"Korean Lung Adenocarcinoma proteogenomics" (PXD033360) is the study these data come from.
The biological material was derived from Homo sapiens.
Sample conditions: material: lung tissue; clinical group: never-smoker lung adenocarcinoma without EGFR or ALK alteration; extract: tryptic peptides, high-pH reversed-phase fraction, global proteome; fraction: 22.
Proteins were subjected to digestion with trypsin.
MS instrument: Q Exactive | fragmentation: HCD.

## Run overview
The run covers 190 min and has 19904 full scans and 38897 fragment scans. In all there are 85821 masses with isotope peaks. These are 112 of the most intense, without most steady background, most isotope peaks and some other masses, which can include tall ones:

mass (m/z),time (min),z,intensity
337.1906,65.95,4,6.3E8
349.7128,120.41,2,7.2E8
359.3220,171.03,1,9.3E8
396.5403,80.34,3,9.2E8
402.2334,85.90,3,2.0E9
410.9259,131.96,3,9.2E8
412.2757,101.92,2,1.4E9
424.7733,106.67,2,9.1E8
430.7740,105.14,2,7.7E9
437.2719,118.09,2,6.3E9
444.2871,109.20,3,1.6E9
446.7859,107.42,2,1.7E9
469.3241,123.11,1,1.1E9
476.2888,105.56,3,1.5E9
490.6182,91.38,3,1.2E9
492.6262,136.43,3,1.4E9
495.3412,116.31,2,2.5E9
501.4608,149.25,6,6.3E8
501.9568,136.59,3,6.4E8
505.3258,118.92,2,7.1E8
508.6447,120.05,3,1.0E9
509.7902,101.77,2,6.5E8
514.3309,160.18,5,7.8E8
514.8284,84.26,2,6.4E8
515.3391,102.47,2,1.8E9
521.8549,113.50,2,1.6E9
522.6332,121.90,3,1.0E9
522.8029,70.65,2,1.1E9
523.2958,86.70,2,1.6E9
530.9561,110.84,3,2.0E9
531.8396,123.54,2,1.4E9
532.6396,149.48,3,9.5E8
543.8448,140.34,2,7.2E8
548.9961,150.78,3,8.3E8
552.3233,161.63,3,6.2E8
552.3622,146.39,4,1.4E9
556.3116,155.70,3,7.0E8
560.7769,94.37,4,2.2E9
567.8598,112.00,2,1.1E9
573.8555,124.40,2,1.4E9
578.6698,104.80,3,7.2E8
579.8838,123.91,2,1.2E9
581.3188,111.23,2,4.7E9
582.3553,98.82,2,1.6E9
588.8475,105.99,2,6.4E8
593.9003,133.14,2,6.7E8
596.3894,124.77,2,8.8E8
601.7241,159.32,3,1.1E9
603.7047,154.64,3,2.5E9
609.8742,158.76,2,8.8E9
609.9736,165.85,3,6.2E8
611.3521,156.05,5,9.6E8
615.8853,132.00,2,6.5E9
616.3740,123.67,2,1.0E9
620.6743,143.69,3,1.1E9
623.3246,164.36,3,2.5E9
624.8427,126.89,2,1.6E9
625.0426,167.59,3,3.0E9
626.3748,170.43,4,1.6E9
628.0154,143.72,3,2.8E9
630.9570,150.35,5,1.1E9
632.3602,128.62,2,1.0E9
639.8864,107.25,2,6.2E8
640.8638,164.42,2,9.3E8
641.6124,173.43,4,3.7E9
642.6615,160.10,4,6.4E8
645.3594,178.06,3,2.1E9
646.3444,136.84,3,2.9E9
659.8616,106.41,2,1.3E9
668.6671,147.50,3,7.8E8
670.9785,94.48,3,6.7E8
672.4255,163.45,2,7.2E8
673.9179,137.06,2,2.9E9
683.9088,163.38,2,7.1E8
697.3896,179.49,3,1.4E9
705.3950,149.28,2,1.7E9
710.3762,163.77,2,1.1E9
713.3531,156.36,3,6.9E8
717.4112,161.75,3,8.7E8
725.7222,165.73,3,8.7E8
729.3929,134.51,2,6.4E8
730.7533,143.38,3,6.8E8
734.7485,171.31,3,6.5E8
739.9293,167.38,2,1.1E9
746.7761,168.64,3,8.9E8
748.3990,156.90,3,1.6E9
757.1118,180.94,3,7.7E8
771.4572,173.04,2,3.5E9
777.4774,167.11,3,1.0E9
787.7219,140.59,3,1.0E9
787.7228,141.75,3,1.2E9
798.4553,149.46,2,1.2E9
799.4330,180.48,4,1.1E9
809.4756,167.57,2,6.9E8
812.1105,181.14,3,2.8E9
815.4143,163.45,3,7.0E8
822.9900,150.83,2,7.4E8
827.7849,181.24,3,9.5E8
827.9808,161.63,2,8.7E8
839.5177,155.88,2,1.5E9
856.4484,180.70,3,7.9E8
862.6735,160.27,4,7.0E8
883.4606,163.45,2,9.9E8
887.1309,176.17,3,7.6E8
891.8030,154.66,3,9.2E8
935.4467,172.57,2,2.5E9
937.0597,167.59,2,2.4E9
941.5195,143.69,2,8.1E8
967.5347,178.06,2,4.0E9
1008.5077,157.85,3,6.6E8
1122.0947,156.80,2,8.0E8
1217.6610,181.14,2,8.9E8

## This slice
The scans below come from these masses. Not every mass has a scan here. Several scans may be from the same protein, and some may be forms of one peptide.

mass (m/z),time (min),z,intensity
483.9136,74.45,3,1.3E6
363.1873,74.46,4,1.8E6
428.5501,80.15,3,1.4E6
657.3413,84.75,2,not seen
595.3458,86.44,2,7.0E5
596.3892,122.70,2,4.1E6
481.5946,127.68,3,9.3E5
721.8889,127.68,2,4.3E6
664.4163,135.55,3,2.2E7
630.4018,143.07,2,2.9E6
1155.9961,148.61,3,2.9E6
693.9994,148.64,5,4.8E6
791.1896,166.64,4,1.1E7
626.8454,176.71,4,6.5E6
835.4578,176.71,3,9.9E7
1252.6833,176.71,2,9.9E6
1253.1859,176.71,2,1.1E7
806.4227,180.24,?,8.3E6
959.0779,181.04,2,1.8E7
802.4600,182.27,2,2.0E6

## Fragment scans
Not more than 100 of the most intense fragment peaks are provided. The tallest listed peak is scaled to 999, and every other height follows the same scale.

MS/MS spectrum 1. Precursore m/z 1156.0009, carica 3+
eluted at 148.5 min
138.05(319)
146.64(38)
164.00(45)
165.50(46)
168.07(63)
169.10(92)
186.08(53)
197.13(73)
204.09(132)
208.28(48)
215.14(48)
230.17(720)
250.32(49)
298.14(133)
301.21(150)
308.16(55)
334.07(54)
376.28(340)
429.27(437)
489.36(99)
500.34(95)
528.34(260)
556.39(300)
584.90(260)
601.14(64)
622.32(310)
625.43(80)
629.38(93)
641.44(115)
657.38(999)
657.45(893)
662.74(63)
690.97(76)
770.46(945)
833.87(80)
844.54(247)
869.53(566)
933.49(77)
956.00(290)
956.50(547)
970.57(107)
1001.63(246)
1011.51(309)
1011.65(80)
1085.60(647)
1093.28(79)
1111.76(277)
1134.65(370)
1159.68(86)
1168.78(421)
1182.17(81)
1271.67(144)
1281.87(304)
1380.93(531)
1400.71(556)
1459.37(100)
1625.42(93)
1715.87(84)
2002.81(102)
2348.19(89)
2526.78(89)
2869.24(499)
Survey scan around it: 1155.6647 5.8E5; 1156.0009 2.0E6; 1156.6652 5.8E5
Peptide: (tmt)-AQVEIVTDGEEPAEM(ox)IQVLGPK(tmt)PALK(tmt) (moderate, 75%) / (tmt)-AQVEIVTDGEEP(ox)AEMIQVLGPK(tmt)PALK(tmt) (very low, 15%)
Marked peaks, taking the likeliest candidate: y1 at 376.28, y2 at 489.36, y4 at 657.45, y6 at 1111.76, y6(2+) at 556.39, y7 at 1168.78, y7(2+) at 584.90, y8 at 1281.87, y8(2+) at 641.44, y9 at 1380.93, y9(2+) at 690.97, b1 at 301.21, b2 at 429.27, b3 at 528.34, b4 at 657.38, b5 at 770.46, b6 at 869.53, b7 at 970.57, b8 at 1085.60, b10 at 1271.67, b11 at 1400.71, y18-H2O(2+) at 1182.17, a3 at 500.34, a4 at 629.38, p-CH4SO(3+) at 1134.65, internal PA at 169.10, internal EPA at 298.14, internal LGPK(tmt) at 625.43, whole tag at 230.17

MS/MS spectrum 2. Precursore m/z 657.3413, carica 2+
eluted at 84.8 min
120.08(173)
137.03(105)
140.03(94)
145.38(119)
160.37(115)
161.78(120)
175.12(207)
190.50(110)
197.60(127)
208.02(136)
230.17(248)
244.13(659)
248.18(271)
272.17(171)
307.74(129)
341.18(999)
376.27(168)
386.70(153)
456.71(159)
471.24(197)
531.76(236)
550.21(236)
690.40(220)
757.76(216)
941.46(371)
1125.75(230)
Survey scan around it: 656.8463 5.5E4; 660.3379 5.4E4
Peptide: unidentified

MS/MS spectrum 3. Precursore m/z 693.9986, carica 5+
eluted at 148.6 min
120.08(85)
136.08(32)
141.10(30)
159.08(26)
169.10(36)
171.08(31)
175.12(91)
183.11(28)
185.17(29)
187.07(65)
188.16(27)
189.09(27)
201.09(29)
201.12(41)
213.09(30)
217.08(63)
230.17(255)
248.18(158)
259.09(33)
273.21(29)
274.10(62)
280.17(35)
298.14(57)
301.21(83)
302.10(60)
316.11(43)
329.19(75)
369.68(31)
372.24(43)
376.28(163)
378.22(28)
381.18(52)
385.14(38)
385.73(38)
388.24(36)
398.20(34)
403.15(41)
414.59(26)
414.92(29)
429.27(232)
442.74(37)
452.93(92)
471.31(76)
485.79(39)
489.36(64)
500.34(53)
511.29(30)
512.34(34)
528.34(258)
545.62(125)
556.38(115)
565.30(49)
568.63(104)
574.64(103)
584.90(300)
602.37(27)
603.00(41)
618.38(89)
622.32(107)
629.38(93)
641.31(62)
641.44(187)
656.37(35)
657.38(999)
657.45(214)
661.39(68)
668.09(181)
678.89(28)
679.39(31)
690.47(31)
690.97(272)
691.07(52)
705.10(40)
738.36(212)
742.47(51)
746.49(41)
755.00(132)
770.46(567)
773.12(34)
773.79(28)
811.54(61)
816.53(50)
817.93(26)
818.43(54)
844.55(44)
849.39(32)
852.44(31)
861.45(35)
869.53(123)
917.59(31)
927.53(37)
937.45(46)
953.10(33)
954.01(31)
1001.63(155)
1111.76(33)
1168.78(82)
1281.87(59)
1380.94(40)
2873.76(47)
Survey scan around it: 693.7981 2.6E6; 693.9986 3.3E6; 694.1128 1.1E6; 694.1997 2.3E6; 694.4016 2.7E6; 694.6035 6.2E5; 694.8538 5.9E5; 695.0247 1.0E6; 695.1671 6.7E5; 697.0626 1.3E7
Peptide: (tmt)-AQVEIVTDGEEPAEM(ox)IQVLGPK(tmt)PALK(tmt) (very high, 99%)
Marked peaks: y1 at 376.28, y2 at 489.36, y4 at 657.45, y6 at 1111.76, y6(2+) at 556.38, y7 at 1168.78, y7(2+) at 584.90, y8 at 1281.87, y8(2+) at 641.44, y9 at 1380.94, y9(2+) at 690.97, y10(2+) at 755.00, y11(2+) at 811.54, b1 at 301.21, b2 at 429.27, b3 at 528.34, b4 at 657.38, b5 at 770.46, b6 at 869.53, y10-NH3(2+) at 746.49, a1 at 273.21, a3 at 500.34, a4 at 629.38, internal PA-CO at 141.10, internal GE-CO at 159.08, internal PA at 169.10, internal VT-H2O at 183.11, internal GE at 187.07, internal TD-CO at 189.09, internal AE at 201.09, internal VT at 201.12, internal TD at 217.08, internal EE at 259.09, internal TDG at 274.10, internal EPA at 298.14, internal DGE at 302.10, internal GEE at 316.11, internal TDGE at 403.15, internal GPK(tmt) at 512.34, whole tag at 230.17

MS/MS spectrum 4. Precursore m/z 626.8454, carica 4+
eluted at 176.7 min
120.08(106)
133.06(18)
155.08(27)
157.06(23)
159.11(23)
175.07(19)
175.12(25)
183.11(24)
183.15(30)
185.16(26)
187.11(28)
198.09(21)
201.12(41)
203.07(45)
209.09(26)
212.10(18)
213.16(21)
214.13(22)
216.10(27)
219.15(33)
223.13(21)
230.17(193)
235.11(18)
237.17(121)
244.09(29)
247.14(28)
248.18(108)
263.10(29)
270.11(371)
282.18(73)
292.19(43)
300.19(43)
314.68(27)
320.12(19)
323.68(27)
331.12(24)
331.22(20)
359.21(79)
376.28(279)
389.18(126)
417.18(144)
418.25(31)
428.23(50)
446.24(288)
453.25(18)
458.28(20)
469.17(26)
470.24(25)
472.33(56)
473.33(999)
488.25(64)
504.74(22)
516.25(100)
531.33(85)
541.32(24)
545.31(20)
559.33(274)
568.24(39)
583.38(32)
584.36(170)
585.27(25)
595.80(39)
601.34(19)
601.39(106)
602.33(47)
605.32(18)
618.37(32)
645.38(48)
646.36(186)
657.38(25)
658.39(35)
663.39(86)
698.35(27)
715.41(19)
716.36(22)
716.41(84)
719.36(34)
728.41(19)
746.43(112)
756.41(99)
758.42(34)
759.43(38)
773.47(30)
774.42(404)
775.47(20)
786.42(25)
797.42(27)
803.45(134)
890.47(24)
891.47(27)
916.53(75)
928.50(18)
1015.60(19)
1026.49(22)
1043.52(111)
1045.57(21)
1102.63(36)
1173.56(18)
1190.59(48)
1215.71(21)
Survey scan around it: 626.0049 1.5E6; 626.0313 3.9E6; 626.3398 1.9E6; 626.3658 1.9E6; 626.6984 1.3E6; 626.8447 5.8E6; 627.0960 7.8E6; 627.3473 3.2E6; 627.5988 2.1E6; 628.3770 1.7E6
Peptide: (tmt)-ESLSQPGDFVLSVLSDQPK(tmt) (very high, 99%)
Marked peaks: y1 at 376.28, y2 at 473.33, y2(2+) at 237.17, y3 at 601.39, y4 at 716.41, y5 at 803.45, y6 at 916.53, y7 at 1015.60, y8 at 1102.63, y9 at 1215.71, b1 at 359.21, b2 at 446.24, b3 at 559.33, b4 at 646.36, b5 at 774.42, b8 at 1043.52, b9 at 1190.59, y3-H2O at 583.38, y3-NH3 at 584.36, y5-NH3 at 786.42, b2-H2O at 428.23, b3-H2O at 541.32, b5-H2O at 756.41, b8-NH3 at 1026.49, b9-NH3 at 1173.56, a1 at 331.22, a2 at 418.25, a3 at 531.33, a4 at 618.37, a5 at 746.43, internal PG at 155.08, internal SV-CO at 159.11, internal SD-CO at 175.07, internal SL-H2O at 183.11, internal VL-CO at 185.16, internal SV at 187.11, internal SQ-H2O at 198.09, internal SL at 201.12, internal SD at 203.07, internal VL at 213.16, internal SQ at 216.10, internal FV-CO at 219.15, internal DF-CO at 235.11, internal DQ at 244.09, internal FV at 247.14, internal DF at 263.10, internal PGD at 270.11, internal VLS-H2O at 282.18, internal VLS at 300.19, internal GDF at 320.12, internal SDQ at 331.12, internal PGDF at 417.18, internal PGDFV at 516.25, Imm-F at 120.08, whole tag at 230.17

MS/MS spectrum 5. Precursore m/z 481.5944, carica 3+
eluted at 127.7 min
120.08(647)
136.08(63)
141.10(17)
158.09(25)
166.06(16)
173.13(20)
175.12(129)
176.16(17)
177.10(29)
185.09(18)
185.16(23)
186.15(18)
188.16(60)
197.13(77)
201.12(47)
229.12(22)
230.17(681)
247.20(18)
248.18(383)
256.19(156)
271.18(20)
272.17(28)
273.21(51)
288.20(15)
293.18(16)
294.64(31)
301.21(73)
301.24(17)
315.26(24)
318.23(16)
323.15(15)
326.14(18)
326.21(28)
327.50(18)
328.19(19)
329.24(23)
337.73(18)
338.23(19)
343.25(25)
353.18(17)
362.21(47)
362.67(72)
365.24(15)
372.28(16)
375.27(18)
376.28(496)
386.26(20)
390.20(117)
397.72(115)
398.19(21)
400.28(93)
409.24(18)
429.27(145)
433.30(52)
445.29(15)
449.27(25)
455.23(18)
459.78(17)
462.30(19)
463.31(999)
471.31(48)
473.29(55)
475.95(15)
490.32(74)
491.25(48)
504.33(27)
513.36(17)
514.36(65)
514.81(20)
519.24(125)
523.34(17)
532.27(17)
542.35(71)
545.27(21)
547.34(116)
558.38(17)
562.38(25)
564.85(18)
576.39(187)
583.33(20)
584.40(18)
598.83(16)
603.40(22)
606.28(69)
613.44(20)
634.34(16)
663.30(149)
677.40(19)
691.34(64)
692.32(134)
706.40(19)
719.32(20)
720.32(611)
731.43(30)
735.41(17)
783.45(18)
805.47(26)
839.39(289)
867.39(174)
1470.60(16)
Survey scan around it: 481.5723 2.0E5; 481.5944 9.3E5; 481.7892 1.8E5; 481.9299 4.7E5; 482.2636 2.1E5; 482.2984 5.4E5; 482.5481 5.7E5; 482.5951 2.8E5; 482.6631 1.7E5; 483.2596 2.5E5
Peptide: (tmt)-C(cam)ESGGFLSK(tmt) (very high, 99%)
Marked peaks: y1 at 376.28, y2 at 463.31, y3 at 576.39, b1 at 390.20, b2 at 519.24, b3 at 606.28, b4 at 663.30, b5 at 720.32, b6 at 867.39, y2-H2O at 445.29, y3-H2O at 558.38, a1 at 362.21, a2 at 491.25, a5 at 692.32, a6 at 839.39, internal LS-CO at 173.13, internal LS at 201.12, Imm-F at 120.08, whole tag at 230.17

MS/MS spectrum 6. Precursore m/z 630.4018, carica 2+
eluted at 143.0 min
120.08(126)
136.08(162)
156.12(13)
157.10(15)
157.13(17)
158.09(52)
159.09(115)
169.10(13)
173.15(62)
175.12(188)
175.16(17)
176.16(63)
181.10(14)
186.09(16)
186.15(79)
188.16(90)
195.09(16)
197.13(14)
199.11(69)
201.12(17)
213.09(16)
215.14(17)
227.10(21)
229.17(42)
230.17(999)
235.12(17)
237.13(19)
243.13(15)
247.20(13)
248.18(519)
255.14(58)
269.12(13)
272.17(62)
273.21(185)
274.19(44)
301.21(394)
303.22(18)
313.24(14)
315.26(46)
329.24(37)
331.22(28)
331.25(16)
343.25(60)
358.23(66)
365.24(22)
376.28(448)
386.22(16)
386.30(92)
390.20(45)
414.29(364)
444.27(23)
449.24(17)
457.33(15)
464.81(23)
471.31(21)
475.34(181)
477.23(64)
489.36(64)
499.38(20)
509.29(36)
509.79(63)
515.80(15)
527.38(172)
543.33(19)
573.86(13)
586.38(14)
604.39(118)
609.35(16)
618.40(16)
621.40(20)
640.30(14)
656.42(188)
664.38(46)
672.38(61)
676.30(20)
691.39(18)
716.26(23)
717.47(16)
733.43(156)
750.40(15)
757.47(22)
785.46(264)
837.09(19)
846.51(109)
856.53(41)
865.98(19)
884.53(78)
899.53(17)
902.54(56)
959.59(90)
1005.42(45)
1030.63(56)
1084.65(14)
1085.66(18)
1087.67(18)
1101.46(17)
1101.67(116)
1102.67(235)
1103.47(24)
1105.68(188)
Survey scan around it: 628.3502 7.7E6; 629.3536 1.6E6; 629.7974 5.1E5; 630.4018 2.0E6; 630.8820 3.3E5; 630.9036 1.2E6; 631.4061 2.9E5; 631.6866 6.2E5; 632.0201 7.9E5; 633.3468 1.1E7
Peptide: (tmt)-ALLEEVK(tmt) (very high, 99%)
Marked peaks: y1 at 376.28, y2 at 475.34, y3 at 604.39, y4 at 733.43, y5 at 846.51, y6 at 959.59, b1 at 301.21, b2 at 414.29, b3 at 527.38, b4 at 656.42, b5 at 785.46, b6 at 884.53, y2-H2O at 457.33, y3-H2O at 586.38, a1 at 273.21, a2 at 386.30, a3 at 499.38, a5 at 757.47, a6 at 856.53, p-H2O(2+) at 621.40, whole tag at 230.17

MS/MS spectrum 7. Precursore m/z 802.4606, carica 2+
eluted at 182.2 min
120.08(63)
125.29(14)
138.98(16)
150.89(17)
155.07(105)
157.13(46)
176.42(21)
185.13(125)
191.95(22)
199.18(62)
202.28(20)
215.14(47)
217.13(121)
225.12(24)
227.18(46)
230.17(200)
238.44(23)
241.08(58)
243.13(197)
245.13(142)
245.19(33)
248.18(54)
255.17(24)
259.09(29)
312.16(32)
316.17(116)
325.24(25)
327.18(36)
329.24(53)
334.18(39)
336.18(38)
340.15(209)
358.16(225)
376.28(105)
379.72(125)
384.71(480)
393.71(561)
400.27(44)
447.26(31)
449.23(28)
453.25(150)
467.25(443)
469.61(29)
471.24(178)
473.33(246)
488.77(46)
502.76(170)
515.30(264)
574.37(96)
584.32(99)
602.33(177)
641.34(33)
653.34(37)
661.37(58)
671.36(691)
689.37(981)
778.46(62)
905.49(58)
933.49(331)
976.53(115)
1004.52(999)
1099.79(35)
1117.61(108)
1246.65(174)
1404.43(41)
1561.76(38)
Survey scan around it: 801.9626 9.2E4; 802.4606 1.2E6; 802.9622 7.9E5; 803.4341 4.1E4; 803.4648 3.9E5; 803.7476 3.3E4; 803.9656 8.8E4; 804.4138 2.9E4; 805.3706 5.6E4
Peptide: (tmt)-VADSSPFALELLI (very high, 99%)
Marked peaks: y2 at 245.19, b1 at 329.24, b2 at 400.27, b3 at 515.30, b4 at 602.33, b5 at 689.37, b7 at 933.49, b8 at 1004.52, b9 at 1117.61, b10 at 1246.65, y2-H2O at 227.18, b4-H2O at 584.32, b5-H2O at 671.36, a5 at 661.37, a7 at 905.49, a8 at 976.53, internal AL-CO at 157.13, internal AL at 185.13, internal LE-CO at 215.14, internal PF-CO at 217.13, internal LE-H2O at 225.12, internal LE at 243.13, internal PF at 245.13, internal PFA at 316.17, Imm-F at 120.08, whole tag at 230.17

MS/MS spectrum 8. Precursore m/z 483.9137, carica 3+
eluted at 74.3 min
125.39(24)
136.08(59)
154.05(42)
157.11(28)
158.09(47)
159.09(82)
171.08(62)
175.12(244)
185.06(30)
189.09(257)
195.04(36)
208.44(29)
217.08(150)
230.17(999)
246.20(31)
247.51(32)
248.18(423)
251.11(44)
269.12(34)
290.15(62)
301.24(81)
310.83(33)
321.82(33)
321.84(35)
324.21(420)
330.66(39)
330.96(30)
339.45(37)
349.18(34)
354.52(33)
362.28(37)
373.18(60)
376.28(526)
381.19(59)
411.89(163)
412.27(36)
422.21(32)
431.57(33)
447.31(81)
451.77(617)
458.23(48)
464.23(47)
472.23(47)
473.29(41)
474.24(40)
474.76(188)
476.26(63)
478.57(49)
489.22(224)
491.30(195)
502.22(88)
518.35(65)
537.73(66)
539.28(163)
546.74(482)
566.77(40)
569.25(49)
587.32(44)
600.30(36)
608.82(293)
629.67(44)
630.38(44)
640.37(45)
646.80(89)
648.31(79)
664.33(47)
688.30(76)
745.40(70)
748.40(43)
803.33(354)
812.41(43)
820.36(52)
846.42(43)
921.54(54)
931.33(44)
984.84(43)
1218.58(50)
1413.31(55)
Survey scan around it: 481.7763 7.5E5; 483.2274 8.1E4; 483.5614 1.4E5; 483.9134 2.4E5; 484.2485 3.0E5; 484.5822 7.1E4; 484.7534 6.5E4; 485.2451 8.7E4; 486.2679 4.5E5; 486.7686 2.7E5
Peptide: SEREWDRDK(tmt) (very high, 99%)
Marked peaks: y1 at 376.28, y2 at 491.30, y3(2+) at 324.21, y5(2+) at 474.76, y6(2+) at 539.28, y7(3+) at 411.89, b2 at 217.08, b3 at 373.18, b4 at 502.22, b5 at 688.30, b6 at 803.33, b8(2+) at 537.73, y2-H2O at 473.29, y3-NH3 at 630.38, y4-NH3 at 745.40, y7-NH3(2+) at 608.82, a2 at 189.09, internal REW at 472.23, Imm-W at 159.09, whole tag at 230.17

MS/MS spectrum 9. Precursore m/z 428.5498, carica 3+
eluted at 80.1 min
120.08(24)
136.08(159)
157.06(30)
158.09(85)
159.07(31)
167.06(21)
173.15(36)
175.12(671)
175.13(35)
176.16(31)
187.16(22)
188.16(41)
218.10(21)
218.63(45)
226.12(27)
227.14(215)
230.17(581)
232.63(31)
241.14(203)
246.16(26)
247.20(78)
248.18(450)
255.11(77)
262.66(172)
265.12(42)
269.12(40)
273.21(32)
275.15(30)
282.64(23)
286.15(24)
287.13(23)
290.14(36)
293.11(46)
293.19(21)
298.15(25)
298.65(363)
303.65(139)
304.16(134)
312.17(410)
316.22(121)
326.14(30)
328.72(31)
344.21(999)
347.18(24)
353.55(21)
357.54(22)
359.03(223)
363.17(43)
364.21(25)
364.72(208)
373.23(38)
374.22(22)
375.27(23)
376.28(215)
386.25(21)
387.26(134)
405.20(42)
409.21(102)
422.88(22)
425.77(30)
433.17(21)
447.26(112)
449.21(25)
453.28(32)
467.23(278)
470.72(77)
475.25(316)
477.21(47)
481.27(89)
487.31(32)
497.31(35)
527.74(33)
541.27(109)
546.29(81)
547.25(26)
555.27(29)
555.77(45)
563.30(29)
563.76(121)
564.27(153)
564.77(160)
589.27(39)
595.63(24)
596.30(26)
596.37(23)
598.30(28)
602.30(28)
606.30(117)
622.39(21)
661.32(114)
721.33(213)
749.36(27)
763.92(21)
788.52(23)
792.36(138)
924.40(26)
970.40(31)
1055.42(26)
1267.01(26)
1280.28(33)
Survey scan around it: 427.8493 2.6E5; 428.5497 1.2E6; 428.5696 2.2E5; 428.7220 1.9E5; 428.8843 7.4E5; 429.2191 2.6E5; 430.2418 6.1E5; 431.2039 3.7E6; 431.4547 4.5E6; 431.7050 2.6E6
Peptide: (tmt)-NMADRYER (very high, 99%)
Marked peaks: y1 at 175.12, y2 at 304.16, y3 at 467.23, y4(2+) at 312.17, y6(2+) at 405.20, y7(2+) at 470.72, b1 at 344.21, b2 at 475.25, b3 at 546.29, b4 at 661.32, b5(2+) at 409.21, b7(2+) at 555.27, y1-NH3 at 158.09, y2-H2O at 286.15, y2-NH3 at 287.13, y3-H2O at 449.21, y4-NH3 at 606.30, y4-NH3(2+) at 303.65, y5-NH3 at 721.33, y6-NH3 at 792.36, a1 at 316.22, a2 at 447.26, internal YE-CO at 265.12, internal YE at 293.11, Imm-Y at 136.08, whole tag at 230.17

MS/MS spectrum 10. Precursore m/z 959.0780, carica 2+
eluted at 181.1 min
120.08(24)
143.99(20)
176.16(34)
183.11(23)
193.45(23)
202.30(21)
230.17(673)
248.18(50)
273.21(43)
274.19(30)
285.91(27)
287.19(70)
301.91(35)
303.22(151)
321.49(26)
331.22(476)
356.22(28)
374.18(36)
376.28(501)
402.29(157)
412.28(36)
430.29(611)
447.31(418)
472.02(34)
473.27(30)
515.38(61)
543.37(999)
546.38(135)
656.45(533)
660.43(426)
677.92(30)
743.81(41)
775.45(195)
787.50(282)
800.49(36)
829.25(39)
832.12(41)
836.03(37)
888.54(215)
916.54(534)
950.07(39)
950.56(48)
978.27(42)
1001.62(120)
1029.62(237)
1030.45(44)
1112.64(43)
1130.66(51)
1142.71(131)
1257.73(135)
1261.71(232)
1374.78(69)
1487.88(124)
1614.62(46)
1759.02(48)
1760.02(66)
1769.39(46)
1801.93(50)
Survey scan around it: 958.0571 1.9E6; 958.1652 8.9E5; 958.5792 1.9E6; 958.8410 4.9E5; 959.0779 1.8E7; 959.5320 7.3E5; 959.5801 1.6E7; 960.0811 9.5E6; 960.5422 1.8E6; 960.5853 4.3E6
Peptide: not identified

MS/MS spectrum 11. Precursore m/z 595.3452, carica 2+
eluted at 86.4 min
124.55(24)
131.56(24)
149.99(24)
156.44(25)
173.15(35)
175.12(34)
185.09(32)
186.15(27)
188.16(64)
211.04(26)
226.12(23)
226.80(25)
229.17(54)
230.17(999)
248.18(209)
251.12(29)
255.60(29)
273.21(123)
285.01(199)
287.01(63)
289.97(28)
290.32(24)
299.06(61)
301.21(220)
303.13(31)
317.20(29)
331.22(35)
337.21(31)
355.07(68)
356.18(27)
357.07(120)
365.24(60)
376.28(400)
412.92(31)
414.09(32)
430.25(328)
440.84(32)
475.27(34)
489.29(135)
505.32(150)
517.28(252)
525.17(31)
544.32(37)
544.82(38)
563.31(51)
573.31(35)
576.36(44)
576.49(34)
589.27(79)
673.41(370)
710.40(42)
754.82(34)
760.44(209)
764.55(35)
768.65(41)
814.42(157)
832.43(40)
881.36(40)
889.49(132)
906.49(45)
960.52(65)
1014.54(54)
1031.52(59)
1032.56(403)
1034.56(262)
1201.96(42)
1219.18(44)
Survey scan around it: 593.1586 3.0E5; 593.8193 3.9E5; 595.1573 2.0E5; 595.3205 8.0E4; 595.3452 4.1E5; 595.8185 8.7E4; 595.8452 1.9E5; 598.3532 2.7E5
Peptide: (tmt)-AESPAEK(tmt) (very high, 99%)
Marked peaks: y1 at 376.28, y2 at 505.32, y3 at 576.36, y4 at 673.41, y4(2+) at 337.21, y5 at 760.44, y6 at 889.49, b1 at 301.21, b2 at 430.25, b3 at 517.28, b6 at 814.42, a1 at 273.21, a3 at 489.29, whole tag at 230.17

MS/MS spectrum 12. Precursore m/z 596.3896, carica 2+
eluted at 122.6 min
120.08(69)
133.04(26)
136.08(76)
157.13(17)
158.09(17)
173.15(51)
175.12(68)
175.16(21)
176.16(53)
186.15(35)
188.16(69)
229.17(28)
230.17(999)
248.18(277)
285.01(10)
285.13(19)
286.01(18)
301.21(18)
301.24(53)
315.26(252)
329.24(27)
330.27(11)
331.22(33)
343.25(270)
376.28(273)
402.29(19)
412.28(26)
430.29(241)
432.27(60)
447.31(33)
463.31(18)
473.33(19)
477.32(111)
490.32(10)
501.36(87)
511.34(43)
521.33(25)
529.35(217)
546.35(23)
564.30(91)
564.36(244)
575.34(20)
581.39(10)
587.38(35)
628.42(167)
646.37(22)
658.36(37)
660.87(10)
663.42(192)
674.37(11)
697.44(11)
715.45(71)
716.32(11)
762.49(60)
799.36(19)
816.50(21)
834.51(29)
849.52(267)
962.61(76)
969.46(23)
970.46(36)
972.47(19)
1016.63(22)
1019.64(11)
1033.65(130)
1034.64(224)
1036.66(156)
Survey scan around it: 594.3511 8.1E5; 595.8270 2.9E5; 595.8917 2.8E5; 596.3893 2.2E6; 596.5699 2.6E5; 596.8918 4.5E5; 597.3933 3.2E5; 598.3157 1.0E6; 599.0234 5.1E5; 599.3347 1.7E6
Peptide: (tmt)-ISVVSTK(tmt) (very high, 99%)
Marked peaks: y1 at 376.28, y2 at 477.32, y3 at 564.36, y4 at 663.42, y5 at 762.49, y6 at 849.52, b1 at 343.25, b2 at 430.29, b3 at 529.35, b4 at 628.42, b5 at 715.45, b6 at 816.50, y3-H2O at 546.35, b2-H2O at 412.28, b3-H2O at 511.34, b5-H2O at 697.44, a1 at 315.26, a2 at 402.29, a3 at 501.36, p-H2O(2+) at 587.38, whole tag at 230.17

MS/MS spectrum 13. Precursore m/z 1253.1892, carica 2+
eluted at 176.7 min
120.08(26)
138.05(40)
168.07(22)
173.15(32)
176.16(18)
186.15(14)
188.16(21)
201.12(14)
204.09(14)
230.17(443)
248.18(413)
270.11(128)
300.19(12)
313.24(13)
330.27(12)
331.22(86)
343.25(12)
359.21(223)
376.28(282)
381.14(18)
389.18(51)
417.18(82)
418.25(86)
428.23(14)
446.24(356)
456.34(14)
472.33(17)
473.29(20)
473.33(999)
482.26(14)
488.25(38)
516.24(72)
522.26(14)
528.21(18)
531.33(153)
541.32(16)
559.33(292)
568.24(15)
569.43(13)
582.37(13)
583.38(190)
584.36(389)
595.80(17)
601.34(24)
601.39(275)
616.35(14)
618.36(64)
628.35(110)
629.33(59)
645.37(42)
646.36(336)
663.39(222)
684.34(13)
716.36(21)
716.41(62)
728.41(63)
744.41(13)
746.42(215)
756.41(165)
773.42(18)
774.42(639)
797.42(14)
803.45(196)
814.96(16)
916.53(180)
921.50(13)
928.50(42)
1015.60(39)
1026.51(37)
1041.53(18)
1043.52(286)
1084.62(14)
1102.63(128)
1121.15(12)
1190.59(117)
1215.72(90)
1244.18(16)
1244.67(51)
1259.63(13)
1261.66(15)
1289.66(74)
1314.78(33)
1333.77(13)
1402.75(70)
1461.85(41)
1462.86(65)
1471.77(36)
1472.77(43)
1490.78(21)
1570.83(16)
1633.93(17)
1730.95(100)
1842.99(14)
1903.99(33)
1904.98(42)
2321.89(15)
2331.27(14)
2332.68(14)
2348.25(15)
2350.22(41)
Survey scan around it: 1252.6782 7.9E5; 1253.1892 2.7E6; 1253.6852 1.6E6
Peptide: (tmt)-ESLSQPGDFVLSVLSDQPK(tmt) with an M+1 precursor (very high, 99%)
Marked peaks: y1 at 376.28, y2 at 473.33, y3 at 601.39, y4 at 716.41, y5 at 803.45, y6 at 916.53, y7 at 1015.60, y8 at 1102.63, y9 at 1215.72, y10 at 1314.78, y11 at 1461.85, y14 at 1730.95, b1 at 359.21, b2 at 446.24, b3 at 559.33, b4 at 646.36, b5 at 774.42, b7 at 928.50, b8 at 1043.52, b9 at 1190.59, b10 at 1289.66, b11 at 1402.75, b16 at 1903.99, y3-H2O at 583.38, y3-NH3 at 584.36, y8-H2O at 1084.62, y15-NH3(2+) at 921.50, b2-H2O at 428.23, b3-H2O at 541.32, b4-H2O at 628.35, b5-H2O at 756.41, b8-NH3 at 1026.51, b12-H2O at 1471.77, b13-H2O at 1570.83, a1 at 331.22, a2 at 418.25, a3 at 531.33, a4 at 618.36, a5 at 746.42, a10 at 1261.66, p-NH3(2+) at 1244.18, internal SL at 201.12, internal PGD at 270.11, internal VLS at 300.19, internal PGDF at 417.18, internal PGDFV at 516.24, internal PGDFVL at 629.33, Imm-F at 120.08, whole tag at 230.17, y11 M+1 at 1462.86, b12-H2O M+1 at 1472.77, b16 M+1 at 1904.98

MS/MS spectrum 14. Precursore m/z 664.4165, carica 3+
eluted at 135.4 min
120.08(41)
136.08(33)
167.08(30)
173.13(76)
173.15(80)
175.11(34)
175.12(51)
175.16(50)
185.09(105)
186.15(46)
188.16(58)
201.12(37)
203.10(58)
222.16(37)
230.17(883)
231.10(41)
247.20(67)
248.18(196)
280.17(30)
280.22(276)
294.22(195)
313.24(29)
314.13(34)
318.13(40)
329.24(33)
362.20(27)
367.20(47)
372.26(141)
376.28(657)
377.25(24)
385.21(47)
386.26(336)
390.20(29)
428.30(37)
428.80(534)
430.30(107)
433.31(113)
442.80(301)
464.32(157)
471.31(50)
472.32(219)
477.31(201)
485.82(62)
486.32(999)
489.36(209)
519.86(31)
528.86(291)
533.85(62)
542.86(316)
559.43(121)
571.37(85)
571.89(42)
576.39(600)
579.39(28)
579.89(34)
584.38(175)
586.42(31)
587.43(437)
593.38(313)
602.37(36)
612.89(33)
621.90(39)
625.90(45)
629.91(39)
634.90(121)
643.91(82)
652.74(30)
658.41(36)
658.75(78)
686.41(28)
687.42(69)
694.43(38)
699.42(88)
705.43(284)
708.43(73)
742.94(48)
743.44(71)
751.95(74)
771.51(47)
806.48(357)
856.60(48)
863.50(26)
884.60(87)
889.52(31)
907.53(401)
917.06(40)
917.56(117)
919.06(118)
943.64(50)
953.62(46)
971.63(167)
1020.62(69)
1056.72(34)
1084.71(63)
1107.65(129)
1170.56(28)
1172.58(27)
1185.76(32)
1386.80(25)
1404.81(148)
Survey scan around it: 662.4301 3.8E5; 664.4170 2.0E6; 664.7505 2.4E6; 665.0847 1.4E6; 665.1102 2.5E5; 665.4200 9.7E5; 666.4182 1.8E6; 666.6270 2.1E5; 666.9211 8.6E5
Peptide: (tmt)-K(tmt)PSISITTESLK(tmt) (very high, 99%)
Marked peaks: y1 at 376.28, y2 at 489.36, y3 at 576.39, y4 at 705.43, y5 at 806.48, y6 at 907.53, y7 at 1020.62, y8 at 1107.65, y11 at 1404.81, b1 at 587.43, b1(2+) at 294.22, b3 at 771.51, b3(2+) at 386.26, b4 at 884.60, b4(2+) at 442.80, b5 at 971.63, b5(2+) at 486.32, b6 at 1084.71, b6(2+) at 542.86, b7 at 1185.76, b7(2+) at 593.38, b8(2+) at 643.91, b9(2+) at 708.43, b10(2+) at 751.95, y4-H2O at 687.42, y6-H2O at 889.52, y11-H2O at 1386.80, b3-H2O(2+) at 377.25, b5-H2O at 953.62, b5-H2O(2+) at 477.31, b6-H2O(2+) at 533.85, b7-H2O(2+) at 584.38, b8-H2O(2+) at 634.90, b9-H2O(2+) at 699.42, b10-H2O(2+) at 742.94, a1 at 559.43, a4 at 856.60, a5 at 943.64, a6 at 1056.72, p-H2O(3+) at 658.41, p-NH3(3+) at 658.75, internal PS-H2O at 167.08, internal SI-CO at 173.13, internal TT-CO at 175.11, internal PS at 185.09, internal SI at 201.12, internal TT at 203.10, internal TE at 231.10, internal TES at 318.13, internal PSIS at 385.21, whole tag at 230.17, b10-H2O(2+) M+1 at 743.44

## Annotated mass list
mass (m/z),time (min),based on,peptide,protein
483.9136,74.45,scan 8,SEREWDRDK(tmt),ACIN1
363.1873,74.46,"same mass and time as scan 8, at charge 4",SEREWDRDK(tmt),ACIN1
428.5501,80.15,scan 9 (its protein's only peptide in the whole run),(tmt)-NMADRYER,CTPS2 (rests on one peptide)
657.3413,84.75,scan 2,unknown,-
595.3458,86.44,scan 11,(tmt)-AESPAEK(tmt),ACIN1
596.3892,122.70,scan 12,(tmt)-ISVVSTK(tmt),a variant or close relative of ACIN1
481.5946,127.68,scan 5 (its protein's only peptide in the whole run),(tmt)-C(cam)ESGGFLSK(tmt),ITPR3 (rests on one peptide)
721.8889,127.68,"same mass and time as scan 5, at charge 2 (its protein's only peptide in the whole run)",(tmt)-C(cam)ESGGFLSK(tmt),ITPR3 (rests on one peptide)
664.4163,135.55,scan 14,(tmt)-K(tmt)PSISITTESLK(tmt),ACIN1
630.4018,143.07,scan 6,(tmt)-ALLEEVK(tmt),KIFBP
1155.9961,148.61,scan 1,(tmt)-AQVEIVTDGEEPAEM(ox)IQVLGPK(tmt)PALK(tmt) (site uncertain),CAPG
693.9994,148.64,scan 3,(tmt)-AQVEIVTDGEEPAEM(ox)IQVLGPK(tmt)PALK(tmt),CAPG
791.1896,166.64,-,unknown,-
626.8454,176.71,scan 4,(tmt)-ESLSQPGDFVLSVLSDQPK(tmt),PTPN6
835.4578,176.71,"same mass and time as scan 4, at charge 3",(tmt)-ESLSQPGDFVLSVLSDQPK(tmt),PTPN6
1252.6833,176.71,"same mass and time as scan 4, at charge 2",(tmt)-ESLSQPGDFVLSVLSDQPK(tmt),PTPN6
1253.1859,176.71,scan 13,(tmt)-ESLSQPGDFVLSVLSDQPK(tmt) with an M+1 precursor,PTPN6
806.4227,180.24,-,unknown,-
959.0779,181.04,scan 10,unknown,-
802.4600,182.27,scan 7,(tmt)-VADSSPFALELLI,CAPG

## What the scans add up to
- Scans 1, 3 and 7: 2 peptides of Macrophage-capping protein (CAPG, P40121). These scans cover residues 206-231 and 266-278 of its 348 residues.
- Scans 8, 11, 12 and 14: 4 peptides of Apoptotic chromatin condensation inducer in the nucleus (ACIN1, Q9UKV3) or of its close relatives.